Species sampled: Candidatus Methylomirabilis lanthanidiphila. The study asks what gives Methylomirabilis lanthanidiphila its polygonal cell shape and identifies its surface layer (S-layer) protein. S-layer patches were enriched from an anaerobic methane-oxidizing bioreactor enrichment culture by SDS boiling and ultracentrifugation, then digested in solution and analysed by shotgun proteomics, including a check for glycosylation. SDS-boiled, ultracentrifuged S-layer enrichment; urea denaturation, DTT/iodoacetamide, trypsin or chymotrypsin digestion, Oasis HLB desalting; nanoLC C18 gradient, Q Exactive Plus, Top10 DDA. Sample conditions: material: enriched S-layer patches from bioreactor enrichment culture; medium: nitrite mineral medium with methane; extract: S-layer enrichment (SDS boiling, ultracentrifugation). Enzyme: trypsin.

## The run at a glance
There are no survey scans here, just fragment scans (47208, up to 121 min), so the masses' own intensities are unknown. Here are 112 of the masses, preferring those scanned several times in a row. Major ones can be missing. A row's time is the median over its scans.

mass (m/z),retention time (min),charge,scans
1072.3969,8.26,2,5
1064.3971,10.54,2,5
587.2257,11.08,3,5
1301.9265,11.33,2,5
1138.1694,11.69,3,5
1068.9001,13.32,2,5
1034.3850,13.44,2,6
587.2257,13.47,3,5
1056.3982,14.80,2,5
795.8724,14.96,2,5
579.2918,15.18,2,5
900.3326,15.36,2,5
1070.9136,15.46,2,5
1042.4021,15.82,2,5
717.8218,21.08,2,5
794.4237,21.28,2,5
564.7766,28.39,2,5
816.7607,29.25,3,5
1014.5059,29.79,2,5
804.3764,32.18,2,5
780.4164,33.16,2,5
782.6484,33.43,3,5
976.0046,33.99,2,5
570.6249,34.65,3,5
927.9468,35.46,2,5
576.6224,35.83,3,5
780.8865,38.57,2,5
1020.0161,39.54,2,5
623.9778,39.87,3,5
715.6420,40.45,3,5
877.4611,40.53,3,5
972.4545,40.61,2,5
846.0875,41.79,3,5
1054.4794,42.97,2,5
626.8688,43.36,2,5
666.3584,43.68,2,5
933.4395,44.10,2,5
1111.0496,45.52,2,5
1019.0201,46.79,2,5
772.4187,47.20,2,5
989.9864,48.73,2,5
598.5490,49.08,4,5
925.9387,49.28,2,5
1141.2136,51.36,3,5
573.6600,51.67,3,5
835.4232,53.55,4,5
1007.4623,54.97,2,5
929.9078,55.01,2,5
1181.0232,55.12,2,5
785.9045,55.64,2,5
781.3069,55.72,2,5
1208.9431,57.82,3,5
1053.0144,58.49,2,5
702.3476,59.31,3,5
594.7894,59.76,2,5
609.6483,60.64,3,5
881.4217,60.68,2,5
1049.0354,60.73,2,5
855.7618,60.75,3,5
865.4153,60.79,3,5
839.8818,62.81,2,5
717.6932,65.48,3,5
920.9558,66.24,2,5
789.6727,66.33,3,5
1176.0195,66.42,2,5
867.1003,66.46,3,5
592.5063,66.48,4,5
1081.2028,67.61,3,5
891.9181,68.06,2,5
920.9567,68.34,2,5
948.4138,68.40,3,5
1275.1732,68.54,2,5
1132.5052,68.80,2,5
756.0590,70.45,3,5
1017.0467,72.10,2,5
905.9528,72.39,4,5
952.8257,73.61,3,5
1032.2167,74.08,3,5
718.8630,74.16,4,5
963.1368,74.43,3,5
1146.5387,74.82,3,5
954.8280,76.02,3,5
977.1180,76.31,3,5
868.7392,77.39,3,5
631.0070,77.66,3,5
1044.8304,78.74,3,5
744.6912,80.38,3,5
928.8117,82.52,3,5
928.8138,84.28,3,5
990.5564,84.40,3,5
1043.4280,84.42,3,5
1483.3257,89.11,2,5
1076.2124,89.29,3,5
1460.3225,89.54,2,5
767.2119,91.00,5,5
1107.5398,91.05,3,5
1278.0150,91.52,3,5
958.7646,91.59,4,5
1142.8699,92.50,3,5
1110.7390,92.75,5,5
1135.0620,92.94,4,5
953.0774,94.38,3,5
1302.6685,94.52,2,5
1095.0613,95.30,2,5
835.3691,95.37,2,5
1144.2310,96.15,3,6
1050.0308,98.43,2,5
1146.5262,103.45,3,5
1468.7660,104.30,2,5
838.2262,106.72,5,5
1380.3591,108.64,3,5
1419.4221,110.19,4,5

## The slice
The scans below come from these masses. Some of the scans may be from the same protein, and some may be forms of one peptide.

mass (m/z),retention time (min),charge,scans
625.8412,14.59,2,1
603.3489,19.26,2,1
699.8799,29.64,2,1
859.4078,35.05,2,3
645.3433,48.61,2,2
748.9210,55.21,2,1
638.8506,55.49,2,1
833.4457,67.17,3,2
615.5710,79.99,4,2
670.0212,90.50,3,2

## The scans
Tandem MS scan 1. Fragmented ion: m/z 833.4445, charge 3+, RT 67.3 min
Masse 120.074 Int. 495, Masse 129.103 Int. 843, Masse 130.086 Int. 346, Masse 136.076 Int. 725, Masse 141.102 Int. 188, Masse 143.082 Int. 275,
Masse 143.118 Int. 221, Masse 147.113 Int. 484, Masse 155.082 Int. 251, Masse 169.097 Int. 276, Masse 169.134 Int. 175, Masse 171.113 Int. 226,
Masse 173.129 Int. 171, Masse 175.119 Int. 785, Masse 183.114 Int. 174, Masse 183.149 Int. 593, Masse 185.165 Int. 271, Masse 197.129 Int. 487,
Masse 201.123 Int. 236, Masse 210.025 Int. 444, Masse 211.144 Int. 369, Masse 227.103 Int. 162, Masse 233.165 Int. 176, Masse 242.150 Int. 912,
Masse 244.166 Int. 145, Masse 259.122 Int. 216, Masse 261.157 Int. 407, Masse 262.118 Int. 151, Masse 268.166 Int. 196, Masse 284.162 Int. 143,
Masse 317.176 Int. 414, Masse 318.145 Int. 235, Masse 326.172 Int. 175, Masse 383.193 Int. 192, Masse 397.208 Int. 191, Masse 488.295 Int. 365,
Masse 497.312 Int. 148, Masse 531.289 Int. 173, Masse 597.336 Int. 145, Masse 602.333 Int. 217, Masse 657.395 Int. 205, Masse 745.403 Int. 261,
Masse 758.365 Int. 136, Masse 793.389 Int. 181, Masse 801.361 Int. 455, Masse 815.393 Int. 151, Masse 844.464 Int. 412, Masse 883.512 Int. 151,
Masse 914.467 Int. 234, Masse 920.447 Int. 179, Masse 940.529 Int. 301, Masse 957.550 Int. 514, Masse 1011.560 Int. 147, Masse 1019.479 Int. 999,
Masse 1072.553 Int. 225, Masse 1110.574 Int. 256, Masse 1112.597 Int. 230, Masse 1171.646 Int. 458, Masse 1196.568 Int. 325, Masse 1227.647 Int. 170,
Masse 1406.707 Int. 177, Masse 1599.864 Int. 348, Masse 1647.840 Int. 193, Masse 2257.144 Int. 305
Peak labels: y1 147.113, y4 488.295, y5 602.333, y8 883.512, y9 940.529, y10 1011.560, y11 1112.597, y12 1227.647, y15 1599.864, y21^2+ 1072.553, y22 2257.144, b2 143.082, b3 242.150, y1-H2O 129.103, y1-NH3 130.086
Top candidate: AAVIGDTVGDPFKDTAGPAINPMIK, probability 0.99
Protein: K(+)-insensitive pyrophosphate-energized proton pump (hppA, A0A564ZGI0)

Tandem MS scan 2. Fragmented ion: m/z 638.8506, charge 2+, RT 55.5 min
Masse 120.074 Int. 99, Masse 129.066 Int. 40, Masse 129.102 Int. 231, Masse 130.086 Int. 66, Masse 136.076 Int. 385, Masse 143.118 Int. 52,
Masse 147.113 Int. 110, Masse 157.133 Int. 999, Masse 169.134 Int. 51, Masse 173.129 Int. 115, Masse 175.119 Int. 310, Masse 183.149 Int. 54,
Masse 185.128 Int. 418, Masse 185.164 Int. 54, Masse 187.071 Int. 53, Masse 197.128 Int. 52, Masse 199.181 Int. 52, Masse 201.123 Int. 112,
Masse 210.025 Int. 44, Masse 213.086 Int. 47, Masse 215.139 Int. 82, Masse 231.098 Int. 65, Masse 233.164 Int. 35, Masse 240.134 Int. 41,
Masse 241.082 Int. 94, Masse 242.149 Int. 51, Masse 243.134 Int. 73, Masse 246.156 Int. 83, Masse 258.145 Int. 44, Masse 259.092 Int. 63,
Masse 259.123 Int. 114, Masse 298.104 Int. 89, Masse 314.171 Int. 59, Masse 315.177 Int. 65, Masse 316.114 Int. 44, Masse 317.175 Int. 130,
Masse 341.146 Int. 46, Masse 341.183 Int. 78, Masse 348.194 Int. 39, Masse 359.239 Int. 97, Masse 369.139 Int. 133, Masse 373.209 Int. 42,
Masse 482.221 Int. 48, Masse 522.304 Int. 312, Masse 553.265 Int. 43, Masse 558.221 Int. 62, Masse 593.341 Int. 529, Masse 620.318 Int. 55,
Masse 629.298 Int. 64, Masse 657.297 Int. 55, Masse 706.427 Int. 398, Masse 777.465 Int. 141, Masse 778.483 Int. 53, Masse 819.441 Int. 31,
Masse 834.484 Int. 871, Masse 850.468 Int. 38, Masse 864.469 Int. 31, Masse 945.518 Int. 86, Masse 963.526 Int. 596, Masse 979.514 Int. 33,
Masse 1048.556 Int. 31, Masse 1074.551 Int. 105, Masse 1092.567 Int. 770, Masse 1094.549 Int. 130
Peak labels: y1 175.119, y2 246.156, y3 359.239, y4 522.304, y5 593.341, y6 706.427, y7 777.465, y8 834.484, y9 963.526, y10 1092.567, b2 185.128, b3 314.171, y9-H2O 945.518, y10-H2O 1074.551, b5-H2O 482.221, b6-H2O 553.265, a2 157.133, GA internal 129.066, EG internal 187.071, IE-CO internal 215.139, EE-CO internal 231.098, EE-H2O internal 241.082, GAL internal 242.149, IE internal 243.134, EE internal 259.092, EEG-H2O internal 298.104, EEG internal 316.114, LAY internal 348.194, imm. Y 136.076
Top candidate: AIEEGALAYLAR, probability 0.99
Protein: K(+)-insensitive pyrophosphate-energized proton pump (hppA, A0A564ZGI0)

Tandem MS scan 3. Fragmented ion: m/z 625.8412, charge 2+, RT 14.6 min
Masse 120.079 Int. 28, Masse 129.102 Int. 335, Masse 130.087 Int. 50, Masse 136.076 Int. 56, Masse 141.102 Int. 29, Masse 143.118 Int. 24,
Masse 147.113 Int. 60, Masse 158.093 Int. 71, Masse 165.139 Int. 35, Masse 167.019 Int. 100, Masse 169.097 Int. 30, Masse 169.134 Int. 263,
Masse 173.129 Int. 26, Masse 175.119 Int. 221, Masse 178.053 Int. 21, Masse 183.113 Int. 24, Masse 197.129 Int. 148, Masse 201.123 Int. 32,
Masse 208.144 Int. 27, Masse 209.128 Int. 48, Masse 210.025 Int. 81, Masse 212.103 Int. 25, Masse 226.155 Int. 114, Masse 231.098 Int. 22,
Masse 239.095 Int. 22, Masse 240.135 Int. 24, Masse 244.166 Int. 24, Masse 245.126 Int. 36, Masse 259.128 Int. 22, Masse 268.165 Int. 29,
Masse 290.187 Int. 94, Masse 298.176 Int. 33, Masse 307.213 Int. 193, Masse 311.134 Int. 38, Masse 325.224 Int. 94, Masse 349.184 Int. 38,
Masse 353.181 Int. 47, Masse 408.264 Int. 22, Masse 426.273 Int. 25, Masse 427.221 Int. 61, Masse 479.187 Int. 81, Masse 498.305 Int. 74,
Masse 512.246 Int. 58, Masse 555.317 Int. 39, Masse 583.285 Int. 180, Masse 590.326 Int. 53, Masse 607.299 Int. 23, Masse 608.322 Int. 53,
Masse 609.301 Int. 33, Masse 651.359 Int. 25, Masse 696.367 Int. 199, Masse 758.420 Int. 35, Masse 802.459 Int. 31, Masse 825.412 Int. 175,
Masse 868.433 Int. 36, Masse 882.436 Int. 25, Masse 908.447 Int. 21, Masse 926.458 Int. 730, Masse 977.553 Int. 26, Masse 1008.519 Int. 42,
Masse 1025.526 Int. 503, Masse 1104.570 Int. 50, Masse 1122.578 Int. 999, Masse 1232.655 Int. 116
Peak labels: y1 175.119, y3 349.184, y4 512.246, y5 583.285, y6 696.367, y7 825.412, y8 926.458, y9 1025.526, y10 1122.578, b2 226.155, b3 325.224, b4 426.273, b5 555.317, y1-NH3 158.093, y2-NH3 245.126, y8-H2O 908.447, y10-H2O 1104.570, b2-H2O 208.144, b2-NH3 209.128, b3-H2O 307.213, b4-H2O 408.264, PV-CO internal 169.134, VT-CO internal 173.129, VT-H2O internal 183.113, PV internal 197.129, VT internal 201.123, TE internal 231.098, PVT internal 298.176, PVTE internal 427.221, imm. Y 136.076
Top candidate: KPVTEIAYSSR, probability 0.99
Protein: K(+)-insensitive pyrophosphate-energized proton pump (hppA, A0A564ZGI0)

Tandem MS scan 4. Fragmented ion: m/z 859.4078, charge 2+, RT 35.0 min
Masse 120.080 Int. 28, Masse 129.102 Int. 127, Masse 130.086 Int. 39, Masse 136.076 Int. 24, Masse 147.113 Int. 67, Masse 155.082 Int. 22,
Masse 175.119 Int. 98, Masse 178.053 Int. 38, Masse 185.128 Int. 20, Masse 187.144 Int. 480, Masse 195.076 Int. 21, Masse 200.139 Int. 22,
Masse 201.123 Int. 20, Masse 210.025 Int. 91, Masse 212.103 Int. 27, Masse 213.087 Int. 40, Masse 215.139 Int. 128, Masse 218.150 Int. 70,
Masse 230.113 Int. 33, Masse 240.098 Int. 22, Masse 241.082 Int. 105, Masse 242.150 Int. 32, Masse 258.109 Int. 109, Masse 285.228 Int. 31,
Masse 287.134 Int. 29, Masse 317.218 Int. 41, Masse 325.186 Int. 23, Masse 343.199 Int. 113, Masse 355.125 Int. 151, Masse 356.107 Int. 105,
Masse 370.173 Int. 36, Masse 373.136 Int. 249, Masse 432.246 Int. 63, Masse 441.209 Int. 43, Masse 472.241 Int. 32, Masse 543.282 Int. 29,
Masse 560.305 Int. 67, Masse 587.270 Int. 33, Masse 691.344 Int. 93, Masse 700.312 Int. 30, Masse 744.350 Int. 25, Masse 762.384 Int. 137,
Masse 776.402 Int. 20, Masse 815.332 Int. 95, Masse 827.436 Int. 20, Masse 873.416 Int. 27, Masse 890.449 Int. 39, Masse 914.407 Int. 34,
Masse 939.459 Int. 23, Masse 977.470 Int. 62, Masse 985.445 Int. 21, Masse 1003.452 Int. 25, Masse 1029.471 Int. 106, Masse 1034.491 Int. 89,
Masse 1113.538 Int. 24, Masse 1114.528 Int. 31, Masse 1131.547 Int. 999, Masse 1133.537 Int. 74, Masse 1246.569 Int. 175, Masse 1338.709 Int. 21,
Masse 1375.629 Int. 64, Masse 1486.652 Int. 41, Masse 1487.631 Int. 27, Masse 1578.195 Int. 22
Peak labels: y1 147.113, y2 218.150, y3 317.218, y4 432.246, y5 560.305, y6 691.344, y7 762.384, y8 890.449, y9 977.470, y10 1034.491, y11 1131.547, y12 1246.569, y13 1375.629, b2 215.139, b3 343.199, b4 472.241, b5 587.270, y1-H2O 129.102, y1-NH3 130.086, y2-H2O 200.139, y2-NH3 201.123, y5-NH3 543.282, y8-NH3 873.416, y11-H2O 1113.538, y11-NH3 1114.528, y14-NH3 1486.652, b3-H2O 325.186, a2 187.144, PG internal 155.082, DP internal 213.087, QE-CO internal 230.113, QE-H2O internal 240.098, IQ internal 242.150, QE internal 258.109, SQA internal 287.134, QED-H2O internal 355.125, PGSQ internal 370.173, QED internal 373.136, PGSQA internal 441.209
Top candidate: TIQEDPGSQAMQDVAK, probability 0.99
Protein: K(+)-insensitive pyrophosphate-energized proton pump (hppA, A0A564ZGI0)

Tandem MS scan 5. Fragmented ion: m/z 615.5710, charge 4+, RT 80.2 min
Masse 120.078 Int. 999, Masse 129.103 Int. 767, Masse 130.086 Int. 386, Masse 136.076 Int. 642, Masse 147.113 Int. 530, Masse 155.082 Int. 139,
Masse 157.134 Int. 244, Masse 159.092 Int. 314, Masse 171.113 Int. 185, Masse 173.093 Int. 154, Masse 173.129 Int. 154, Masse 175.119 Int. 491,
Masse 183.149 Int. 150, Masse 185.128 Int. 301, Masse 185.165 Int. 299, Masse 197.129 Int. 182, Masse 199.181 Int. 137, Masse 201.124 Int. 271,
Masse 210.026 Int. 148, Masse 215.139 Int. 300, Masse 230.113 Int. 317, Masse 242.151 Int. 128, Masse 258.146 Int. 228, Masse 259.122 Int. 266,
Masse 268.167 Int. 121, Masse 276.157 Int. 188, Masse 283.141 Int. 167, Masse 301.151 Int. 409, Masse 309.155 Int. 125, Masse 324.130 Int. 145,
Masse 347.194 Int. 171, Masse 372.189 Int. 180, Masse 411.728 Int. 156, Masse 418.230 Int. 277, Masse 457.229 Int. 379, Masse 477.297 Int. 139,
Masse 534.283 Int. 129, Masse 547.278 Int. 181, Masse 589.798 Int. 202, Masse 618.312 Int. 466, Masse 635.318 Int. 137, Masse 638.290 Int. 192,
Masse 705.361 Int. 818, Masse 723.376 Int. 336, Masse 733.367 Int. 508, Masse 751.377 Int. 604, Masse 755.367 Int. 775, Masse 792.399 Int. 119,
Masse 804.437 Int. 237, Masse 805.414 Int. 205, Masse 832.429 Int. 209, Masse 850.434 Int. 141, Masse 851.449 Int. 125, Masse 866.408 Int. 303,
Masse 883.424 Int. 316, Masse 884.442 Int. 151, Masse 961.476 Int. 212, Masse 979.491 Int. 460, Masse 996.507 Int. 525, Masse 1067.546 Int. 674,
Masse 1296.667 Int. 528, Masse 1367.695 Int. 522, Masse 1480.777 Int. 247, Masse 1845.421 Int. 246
Peak labels: y1 147.113, y2 276.157, y3 347.194, y4 418.230, y5 547.278, y6 618.312, y7 755.367, y8 883.424, y9 996.507, y10 1067.546, y10^2+ 534.283, y12 1296.667, y13 1367.695, y14 1480.777, y15^2+ 805.414, b3 324.130, b6 638.290, b7 751.377, b8 850.434, b9 979.491, y1-H2O 129.103, y1-NH3 130.086, y2-H2O 258.146, y6-NH3^2+ 301.151, y8-NH3 866.408, y11-NH3^2+ 589.798, b7-H2O 733.367, b8-H2O 832.429, b9-H2O 961.476, b14-H2O^2+ 723.376, AT-H2O internal 155.082, AL-CO internal 157.134, AT internal 173.093, AL internal 185.128, TQ internal 230.113, LQ internal 242.151, ATQA internal 372.189
Top candidate: EGHKDALVELATQALQHAEAAEK, probability 0.99
Protein: Metal-binding protein SmbP (smbP_1, A0A564ZH18)

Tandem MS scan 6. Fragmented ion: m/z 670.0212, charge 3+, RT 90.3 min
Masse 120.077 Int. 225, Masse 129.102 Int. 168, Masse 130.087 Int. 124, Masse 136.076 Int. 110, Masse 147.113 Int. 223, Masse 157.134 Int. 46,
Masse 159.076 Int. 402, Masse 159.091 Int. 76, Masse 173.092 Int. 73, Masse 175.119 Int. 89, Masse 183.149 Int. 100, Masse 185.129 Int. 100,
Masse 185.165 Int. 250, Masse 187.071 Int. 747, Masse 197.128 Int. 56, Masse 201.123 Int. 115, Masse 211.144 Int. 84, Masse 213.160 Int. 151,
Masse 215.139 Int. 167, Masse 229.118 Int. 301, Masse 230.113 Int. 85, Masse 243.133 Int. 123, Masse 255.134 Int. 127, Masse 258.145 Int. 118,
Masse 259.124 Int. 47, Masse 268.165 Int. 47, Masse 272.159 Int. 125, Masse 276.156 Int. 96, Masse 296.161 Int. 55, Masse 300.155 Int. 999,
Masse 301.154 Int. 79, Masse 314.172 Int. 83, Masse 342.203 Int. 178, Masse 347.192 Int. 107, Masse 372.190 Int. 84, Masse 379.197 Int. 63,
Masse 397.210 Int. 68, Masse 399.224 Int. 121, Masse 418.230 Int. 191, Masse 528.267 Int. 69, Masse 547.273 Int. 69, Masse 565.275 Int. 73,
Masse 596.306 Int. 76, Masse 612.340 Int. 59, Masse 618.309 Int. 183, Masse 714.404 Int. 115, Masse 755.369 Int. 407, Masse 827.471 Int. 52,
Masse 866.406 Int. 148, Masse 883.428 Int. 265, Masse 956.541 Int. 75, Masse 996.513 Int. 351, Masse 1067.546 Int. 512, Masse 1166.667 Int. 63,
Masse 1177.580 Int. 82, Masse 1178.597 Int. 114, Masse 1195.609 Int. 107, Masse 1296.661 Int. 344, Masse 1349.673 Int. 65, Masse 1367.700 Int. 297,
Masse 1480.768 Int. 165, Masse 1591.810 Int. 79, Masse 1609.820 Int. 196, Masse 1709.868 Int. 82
Against scan 5, this peptide measures about 451.21 Da lighter. The peaks in common include that scan's y6, y7, y8, y9, y10, y12, y13 and y14. Shifted by that mass: scan 5's b6 to 187.071 (b2 here), b7 to 300.155 (b3 here), b8 to 399.224 (b4 here), b9 to 528.267 (b5 here).
Peak labels: y1 147.113, y2 276.156, y3 347.192, y4 418.230, y5 547.273, y6 618.309, y7 755.369, y8 883.428, y9 996.513, y10 1067.546, y11 1195.609, y12 1296.661, y13 1367.700, y14 1480.768, y15 1609.820, b2 187.071, b3 300.155, b4 399.224, b5 528.267, y1-H2O 129.102, y1-NH3 130.087, y2-H2O 258.145, y8-NH3 866.406, y13-H2O 1349.673, y15-H2O 1591.810, a2 159.076, a3 272.159, AL-CO internal 157.134, AT internal 173.092, AL internal 185.129, LV-CO internal 185.165, VE-CO internal 201.123, LV internal 213.160, EL-CO internal 215.139, VE internal 229.118, TQ internal 230.113, EL internal 243.133, ELA-H2O internal 296.161, ELA internal 314.172, LVE internal 342.203, ATQA internal 372.190
Top candidate: DALVELATQALQHAEAAEK, probability 0.99
Protein: Metal-binding protein SmbP (smbP_1, A0A564ZH18)

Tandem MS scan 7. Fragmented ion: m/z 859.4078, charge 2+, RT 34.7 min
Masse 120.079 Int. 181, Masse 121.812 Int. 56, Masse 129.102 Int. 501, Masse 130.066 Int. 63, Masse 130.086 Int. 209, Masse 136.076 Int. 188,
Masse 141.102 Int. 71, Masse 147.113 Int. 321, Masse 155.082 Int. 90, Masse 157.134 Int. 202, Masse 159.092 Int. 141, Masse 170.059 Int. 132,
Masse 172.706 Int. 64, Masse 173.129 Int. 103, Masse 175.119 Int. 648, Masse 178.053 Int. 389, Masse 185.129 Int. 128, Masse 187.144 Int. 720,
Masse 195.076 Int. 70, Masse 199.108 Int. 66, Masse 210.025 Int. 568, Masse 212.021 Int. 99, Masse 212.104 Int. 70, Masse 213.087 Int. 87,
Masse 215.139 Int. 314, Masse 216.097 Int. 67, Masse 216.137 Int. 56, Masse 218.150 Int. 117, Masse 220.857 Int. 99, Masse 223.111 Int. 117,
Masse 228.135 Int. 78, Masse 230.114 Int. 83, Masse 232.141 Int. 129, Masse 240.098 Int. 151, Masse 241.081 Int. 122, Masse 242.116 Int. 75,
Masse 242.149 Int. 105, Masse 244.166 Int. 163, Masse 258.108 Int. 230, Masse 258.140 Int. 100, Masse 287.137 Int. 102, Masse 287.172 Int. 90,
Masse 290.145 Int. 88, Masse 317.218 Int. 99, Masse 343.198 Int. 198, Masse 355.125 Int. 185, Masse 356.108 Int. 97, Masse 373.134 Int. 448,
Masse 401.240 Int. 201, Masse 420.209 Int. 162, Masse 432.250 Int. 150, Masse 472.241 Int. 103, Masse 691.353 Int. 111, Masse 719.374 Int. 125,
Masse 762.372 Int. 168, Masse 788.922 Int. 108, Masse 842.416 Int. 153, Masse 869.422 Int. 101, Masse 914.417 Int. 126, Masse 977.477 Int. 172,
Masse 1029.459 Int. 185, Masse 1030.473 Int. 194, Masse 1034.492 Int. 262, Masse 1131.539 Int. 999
The same precursor as scan 4 and at about the same time. Shared peaks include scan 4's y2, y3, y4, y6, y7, y9, y10 and y11.
Peak labels: y1 147.113, y2 218.150, y3 317.218, y4 432.250, y6 691.353, y7 762.372, y9 977.477, y10 1034.492, y11 1131.539, b2 215.139, b3 343.198, b4 472.241, y1-H2O 129.102, y1-NH3 130.086, a2 187.144, PGS internal 242.116, SQA internal 287.137, QED-H2O internal 355.125, QED internal 373.134
Top candidate: TIQEDPGSQAMQDVAK, probability 0.99
Protein: K(+)-insensitive pyrophosphate-energized proton pump (hppA, A0A564ZGI0)

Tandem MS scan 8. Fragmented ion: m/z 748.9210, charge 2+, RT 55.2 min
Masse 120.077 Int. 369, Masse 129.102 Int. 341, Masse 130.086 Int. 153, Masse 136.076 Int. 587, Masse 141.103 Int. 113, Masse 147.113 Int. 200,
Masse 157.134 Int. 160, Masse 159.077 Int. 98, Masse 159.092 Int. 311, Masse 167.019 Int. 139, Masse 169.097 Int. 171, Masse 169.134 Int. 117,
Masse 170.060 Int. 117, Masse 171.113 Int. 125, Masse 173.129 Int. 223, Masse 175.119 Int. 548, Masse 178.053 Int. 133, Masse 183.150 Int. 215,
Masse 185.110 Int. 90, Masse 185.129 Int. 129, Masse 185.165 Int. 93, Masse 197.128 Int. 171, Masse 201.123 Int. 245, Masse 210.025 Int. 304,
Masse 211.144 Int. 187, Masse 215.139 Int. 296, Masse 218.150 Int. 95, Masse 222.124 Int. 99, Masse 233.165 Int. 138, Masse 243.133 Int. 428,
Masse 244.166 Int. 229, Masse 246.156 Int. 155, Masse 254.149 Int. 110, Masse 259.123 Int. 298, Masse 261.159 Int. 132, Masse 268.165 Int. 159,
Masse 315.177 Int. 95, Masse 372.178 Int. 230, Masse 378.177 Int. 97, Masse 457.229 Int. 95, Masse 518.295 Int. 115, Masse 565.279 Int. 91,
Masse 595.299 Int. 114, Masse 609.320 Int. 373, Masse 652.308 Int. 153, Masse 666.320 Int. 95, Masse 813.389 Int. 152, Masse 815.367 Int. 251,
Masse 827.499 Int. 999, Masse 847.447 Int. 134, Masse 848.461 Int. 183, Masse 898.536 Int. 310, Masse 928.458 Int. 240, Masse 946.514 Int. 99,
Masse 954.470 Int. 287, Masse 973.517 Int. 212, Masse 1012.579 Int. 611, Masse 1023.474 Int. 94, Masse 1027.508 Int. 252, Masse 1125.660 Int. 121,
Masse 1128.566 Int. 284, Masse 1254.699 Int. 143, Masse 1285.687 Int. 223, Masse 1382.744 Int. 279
Peak labels: y1 175.119, y4 518.295, y7 827.499, y8 898.536, y9 1012.579, y10 1125.660, y11 1254.699, b2 243.133, b3 372.178, b8-H2O 848.461, a2 215.139, APV internal 268.165
Top candidate: IEELNAPVITLER, probability 0.99
Protein: Chromosome partition protein Smc (smc, A0A564ZI97)

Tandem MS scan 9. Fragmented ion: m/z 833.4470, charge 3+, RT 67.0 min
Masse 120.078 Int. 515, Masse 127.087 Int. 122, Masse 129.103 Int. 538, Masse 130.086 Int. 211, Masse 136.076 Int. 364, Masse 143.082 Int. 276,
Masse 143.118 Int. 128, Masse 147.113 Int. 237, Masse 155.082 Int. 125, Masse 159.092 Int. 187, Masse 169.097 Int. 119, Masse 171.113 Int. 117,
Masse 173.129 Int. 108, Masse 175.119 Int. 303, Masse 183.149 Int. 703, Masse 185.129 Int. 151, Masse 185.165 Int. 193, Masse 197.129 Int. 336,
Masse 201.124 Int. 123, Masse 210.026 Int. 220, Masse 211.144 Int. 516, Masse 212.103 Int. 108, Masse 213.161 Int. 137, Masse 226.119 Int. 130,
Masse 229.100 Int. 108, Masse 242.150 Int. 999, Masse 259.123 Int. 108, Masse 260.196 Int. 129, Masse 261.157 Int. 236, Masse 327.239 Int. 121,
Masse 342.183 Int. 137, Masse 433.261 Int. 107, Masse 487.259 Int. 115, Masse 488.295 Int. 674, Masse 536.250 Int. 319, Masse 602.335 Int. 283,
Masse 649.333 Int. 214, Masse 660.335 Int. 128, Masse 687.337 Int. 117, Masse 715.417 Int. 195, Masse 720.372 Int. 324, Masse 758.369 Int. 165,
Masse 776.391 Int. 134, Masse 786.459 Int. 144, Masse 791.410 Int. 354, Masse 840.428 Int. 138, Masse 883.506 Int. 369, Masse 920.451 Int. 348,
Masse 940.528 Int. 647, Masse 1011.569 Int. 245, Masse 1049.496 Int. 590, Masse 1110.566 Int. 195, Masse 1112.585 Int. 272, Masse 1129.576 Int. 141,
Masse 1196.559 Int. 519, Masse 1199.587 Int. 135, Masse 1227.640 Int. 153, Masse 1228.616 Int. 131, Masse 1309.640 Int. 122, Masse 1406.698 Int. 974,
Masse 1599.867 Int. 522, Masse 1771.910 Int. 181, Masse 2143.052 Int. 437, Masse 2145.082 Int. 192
The same precursor as scan 1 and at about the same time. Recurring here: that scan's y1, y4, y5, y8, y9, y10, y12 and y15.
Peak labels: y1 147.113, y2 260.196, y4 488.295, y5 602.335, y6 715.417, y7 786.459, y8 883.506, y9 940.528, y10 1011.569, y12 1227.640, y15 1599.867, y17 1771.910, b2 143.082, b3 242.150, y1-H2O 129.103, y1-NH3 130.086, AGP internal 226.119, PMI internal 342.183, PFKDTA internal 660.335
Top candidate: AAVIGDTVGDPFKDTAGPAINPMIK, probability 0.90
Protein: K(+)-insensitive pyrophosphate-energized proton pump (hppA, A0A564ZGI0)

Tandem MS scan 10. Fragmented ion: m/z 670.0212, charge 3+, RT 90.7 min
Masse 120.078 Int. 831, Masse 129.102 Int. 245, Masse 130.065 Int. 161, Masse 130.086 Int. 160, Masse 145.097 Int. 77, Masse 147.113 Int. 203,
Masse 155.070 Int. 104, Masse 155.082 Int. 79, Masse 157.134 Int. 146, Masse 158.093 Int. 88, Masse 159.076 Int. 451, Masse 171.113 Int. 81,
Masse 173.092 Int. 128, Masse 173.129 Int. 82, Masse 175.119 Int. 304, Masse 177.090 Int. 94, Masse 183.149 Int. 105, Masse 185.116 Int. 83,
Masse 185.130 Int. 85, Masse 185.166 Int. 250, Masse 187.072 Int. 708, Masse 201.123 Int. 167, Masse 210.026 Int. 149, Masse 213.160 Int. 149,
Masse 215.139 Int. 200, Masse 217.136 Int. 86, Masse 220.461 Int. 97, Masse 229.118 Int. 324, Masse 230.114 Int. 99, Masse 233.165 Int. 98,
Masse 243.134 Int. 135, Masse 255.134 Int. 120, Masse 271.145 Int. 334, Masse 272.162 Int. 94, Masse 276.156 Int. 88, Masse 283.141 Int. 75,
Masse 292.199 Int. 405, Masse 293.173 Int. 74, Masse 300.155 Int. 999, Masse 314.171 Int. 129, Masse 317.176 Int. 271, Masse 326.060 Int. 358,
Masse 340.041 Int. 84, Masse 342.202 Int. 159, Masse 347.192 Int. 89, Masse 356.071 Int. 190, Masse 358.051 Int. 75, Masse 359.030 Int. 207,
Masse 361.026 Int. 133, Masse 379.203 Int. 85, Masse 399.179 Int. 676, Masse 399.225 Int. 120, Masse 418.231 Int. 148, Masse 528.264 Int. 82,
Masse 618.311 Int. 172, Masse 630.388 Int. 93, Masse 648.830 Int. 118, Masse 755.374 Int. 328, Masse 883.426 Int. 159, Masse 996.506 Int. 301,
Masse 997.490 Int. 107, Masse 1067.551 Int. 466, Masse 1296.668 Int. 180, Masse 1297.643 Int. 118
The same precursor as scan 6 and at about the same time. Recurring here: that scan's y3, y4, y6, y7, y8, y9, y10 and y12.
Peak labels: y1 147.113, y2 276.156, y3 347.192, y4 418.231, y6 618.311, y7 755.374, y8 883.426, y9 996.506, y10 1067.551, y12 1296.668, y12^2+ 648.830, b2 187.072, b3 300.155, b4 399.225, b5 528.264, y1-H2O 129.102, y1-NH3 130.086, a2 159.076, a3 272.162, ELA internal 314.171, LVE internal 342.202
Top candidate: DALVELATQALQHAEAAEK, probability 0.99
Protein: Metal-binding protein SmbP (smbP_1, A0A564ZH18)

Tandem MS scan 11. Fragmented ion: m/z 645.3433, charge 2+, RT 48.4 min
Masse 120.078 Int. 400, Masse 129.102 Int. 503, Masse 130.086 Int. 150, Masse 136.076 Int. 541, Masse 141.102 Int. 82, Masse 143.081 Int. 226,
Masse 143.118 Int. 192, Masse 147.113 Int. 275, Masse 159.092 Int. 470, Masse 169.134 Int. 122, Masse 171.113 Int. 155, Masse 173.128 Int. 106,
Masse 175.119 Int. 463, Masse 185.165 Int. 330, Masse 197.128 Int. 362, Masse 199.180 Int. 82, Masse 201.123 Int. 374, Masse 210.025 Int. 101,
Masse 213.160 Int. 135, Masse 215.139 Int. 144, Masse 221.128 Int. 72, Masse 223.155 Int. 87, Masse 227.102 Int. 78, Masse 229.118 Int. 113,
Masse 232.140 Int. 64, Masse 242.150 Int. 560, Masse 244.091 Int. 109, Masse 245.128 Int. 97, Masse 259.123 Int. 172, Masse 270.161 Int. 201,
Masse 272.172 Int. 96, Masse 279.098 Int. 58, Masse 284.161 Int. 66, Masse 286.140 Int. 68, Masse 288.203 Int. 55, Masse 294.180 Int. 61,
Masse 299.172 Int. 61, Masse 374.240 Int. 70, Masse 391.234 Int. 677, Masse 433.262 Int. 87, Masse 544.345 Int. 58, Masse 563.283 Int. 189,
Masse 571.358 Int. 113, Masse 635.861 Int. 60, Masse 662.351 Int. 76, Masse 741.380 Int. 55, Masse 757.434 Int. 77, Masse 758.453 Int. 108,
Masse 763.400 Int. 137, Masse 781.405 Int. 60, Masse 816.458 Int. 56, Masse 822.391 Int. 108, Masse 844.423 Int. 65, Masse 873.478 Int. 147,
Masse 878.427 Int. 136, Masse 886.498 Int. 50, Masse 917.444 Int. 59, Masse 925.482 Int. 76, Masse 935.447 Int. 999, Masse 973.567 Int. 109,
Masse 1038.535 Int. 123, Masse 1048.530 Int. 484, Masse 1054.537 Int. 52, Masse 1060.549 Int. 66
Relative to scan 1, the neutral mass is about 1208.64 Da lighter. Recurring here: that scan's b2, b3 and y1. Shifted by that mass: scan 1's y15 to 391.234 (y3 here).
Peak labels: y1 147.113, y2 294.180, y3 391.234, y5 563.283, y6 662.351, y7 763.400, y8 878.427, y9 935.447, y10 1048.530, b2 143.081, b3 242.150, y1-H2O 129.102, y1-NH3 130.086, y9-H2O 917.444, IGD internal 286.140
Top candidate: AAVIGDTVGDPFK, probability 0.99
Protein: K(+)-insensitive pyrophosphate-energized proton pump (hppA, A0A564ZGI0)

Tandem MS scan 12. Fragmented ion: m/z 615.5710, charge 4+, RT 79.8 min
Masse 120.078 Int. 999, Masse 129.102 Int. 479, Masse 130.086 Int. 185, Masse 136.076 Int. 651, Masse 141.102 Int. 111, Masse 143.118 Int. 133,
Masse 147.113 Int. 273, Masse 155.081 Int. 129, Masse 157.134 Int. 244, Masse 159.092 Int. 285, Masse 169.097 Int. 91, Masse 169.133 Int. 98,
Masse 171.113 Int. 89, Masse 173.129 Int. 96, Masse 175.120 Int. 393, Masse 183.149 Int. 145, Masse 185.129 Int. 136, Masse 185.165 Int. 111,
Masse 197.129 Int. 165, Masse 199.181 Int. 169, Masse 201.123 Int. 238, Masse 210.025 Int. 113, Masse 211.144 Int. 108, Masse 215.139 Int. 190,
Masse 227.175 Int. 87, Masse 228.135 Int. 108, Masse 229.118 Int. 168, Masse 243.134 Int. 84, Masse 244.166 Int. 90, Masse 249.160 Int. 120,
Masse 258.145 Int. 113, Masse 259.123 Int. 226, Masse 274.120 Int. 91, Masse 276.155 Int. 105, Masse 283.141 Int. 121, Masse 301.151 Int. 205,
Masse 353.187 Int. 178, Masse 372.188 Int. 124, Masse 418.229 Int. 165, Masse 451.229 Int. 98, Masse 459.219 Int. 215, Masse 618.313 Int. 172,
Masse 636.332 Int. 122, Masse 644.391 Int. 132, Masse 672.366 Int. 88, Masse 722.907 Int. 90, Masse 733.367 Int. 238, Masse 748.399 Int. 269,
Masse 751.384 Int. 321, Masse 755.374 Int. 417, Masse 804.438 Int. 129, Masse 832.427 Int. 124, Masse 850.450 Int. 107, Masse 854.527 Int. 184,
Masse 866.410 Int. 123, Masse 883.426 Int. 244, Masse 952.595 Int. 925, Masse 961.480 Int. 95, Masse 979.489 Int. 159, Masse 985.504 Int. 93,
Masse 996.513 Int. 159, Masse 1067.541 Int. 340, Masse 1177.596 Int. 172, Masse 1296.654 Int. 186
The same precursor as scan 5 and at about the same time. Recurring here: that scan's y2, y4, y6, y7, y8, y9, y10 and y12.
Peak labels: y1 147.113, y2 276.155, y4 418.229, y6 618.313, y7 755.374, y8 883.426, y9 996.513, y10 1067.541, y12 1296.654, b7 751.384, b8 850.450, b9 979.489, y1-H2O 129.102, y1-NH3 130.086, y2-H2O 258.145, y8-NH3 866.410, y11-H2O 1177.596, b7-H2O 733.367, b8-H2O 832.427, b9-H2O 961.480, ATQ-H2O internal 283.141, ATQ internal 301.151, ATQA internal 372.188
Top candidate: EGHKDALVELATQALQHAEAAEK, probability 0.99
Protein: Metal-binding protein SmbP (smbP_1, A0A564ZH18)

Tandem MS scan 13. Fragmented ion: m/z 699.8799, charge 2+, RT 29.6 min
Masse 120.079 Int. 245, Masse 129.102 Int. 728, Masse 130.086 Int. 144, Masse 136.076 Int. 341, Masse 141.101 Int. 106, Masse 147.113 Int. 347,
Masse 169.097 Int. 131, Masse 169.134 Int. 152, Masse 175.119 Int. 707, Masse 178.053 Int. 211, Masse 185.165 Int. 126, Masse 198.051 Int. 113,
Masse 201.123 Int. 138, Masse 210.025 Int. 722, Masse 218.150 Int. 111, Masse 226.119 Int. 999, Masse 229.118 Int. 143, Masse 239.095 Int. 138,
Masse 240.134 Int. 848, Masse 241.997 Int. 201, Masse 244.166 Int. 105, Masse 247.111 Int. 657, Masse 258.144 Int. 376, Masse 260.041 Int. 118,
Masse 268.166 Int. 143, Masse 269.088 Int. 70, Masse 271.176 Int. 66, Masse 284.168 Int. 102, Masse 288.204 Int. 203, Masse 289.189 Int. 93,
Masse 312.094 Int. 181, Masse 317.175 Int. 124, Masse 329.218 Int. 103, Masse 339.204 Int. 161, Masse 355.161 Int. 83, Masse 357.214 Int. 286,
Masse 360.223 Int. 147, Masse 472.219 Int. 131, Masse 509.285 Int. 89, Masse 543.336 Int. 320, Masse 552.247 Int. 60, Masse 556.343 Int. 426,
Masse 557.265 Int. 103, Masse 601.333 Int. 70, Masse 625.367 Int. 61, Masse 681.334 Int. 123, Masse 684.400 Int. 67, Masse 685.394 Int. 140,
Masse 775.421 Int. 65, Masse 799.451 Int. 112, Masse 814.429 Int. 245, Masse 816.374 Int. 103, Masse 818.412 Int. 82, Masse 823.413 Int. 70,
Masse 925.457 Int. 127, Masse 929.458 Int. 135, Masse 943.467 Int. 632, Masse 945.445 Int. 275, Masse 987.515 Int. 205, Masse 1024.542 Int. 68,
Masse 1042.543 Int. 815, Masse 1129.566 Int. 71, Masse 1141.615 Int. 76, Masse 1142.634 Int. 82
Peak labels: y1 147.113, y2 218.150, y3 289.189, y4 360.223, y6 556.343, y7 685.394, y8 814.429, y9 943.467, y10 1042.543, y11 1141.615, b3 258.144, b4 357.214, y1-H2O 129.102, y1-NH3 130.086, y2-NH3 201.123, y3-H2O 271.176, y9-H2O 925.457, y10-H2O 1024.542, b3-H2O 240.134, b4-H2O 339.204, a4 329.218, PVA internal 268.166
Top candidate: GSIVVEEEPVAAAK, probability 0.99
Protein: K(+)-insensitive pyrophosphate-energized proton pump (hppA, A0A564ZGI0)

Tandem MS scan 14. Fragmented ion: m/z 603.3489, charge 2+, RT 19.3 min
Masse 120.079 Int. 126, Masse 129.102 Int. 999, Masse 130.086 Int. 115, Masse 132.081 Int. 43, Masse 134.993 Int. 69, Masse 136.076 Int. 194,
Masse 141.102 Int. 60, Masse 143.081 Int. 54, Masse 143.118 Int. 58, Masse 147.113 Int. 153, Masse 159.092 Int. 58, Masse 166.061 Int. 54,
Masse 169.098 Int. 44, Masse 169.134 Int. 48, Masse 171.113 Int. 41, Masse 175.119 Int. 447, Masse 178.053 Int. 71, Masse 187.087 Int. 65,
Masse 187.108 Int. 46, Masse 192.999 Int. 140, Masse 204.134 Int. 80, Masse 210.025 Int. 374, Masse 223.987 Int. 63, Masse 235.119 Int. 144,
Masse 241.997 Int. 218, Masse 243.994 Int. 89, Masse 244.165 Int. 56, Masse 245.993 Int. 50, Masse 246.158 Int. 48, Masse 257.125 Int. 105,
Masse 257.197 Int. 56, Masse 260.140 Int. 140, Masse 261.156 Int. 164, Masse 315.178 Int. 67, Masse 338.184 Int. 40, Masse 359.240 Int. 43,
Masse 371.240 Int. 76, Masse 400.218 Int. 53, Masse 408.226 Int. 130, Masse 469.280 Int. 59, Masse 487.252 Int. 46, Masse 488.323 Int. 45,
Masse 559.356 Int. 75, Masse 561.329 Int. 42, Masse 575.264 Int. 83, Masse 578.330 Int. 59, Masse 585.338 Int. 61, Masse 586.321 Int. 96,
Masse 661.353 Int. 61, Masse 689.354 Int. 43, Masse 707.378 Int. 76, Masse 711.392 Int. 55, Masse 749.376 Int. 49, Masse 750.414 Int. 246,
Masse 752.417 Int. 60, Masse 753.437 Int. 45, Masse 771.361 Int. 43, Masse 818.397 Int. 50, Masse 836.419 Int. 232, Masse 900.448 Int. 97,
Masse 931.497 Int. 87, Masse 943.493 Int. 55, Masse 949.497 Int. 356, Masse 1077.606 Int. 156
Peak labels: y1 147.113, y2 204.134, y3 261.156, y4 408.226, y6 578.330, y7 707.378, y8 836.419, y9 949.497, y10 1077.606, b2 257.197, y1-H2O 129.102, y1-NH3 130.086, y2-NH3 187.108, y7-H2O 689.354, y8-H2O 818.397, y9-H2O 931.497, imm. F 120.079
Top candidate: KKIEEGLFGGK, probability 0.99
Protein: K(+)-insensitive pyrophosphate-energized proton pump (hppA, A0A564ZGI0)

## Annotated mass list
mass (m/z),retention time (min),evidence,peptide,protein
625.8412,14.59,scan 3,KPVTEIAYSSR,hppA
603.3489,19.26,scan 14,KKIEEGLFGGK,hppA
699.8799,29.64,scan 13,GSIVVEEEPVAAAK,hppA
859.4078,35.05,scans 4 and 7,TIQEDPGSQAMQDVAK,hppA
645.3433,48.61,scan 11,AAVIGDTVGDPFK,hppA
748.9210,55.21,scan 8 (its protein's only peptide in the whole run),IEELNAPVITLER,smc (rests on one peptide)
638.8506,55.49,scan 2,AIEEGALAYLAR,hppA
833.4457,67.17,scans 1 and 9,AAVIGDTVGDPFKDTAGPAINPMIK,hppA
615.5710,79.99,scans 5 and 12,EGHKDALVELATQALQHAEAAEK,Metal-binding protein SmbP (A0A564ZH18)
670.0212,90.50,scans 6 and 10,DALVELATQALQHAEAAEK,Metal-binding protein SmbP (A0A564ZH18)

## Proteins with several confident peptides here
- Scans 1, 2, 3, 4, 7, 9, 11, 13 and 14: 7 peptides of K(+)-insensitive pyrophosphate-energized proton pump (hppA, A0A564ZGI0). These scans cover residues 40-67, 388-398, 669-679, 686-710 and 753-766 of its 773 residues.
- Scans 5, 6, 10 and 12: 2 peptides of Metal-binding protein SmbP (smbP_1, A0A564ZH18). These scans cover residues 46-68 of its 111 residues.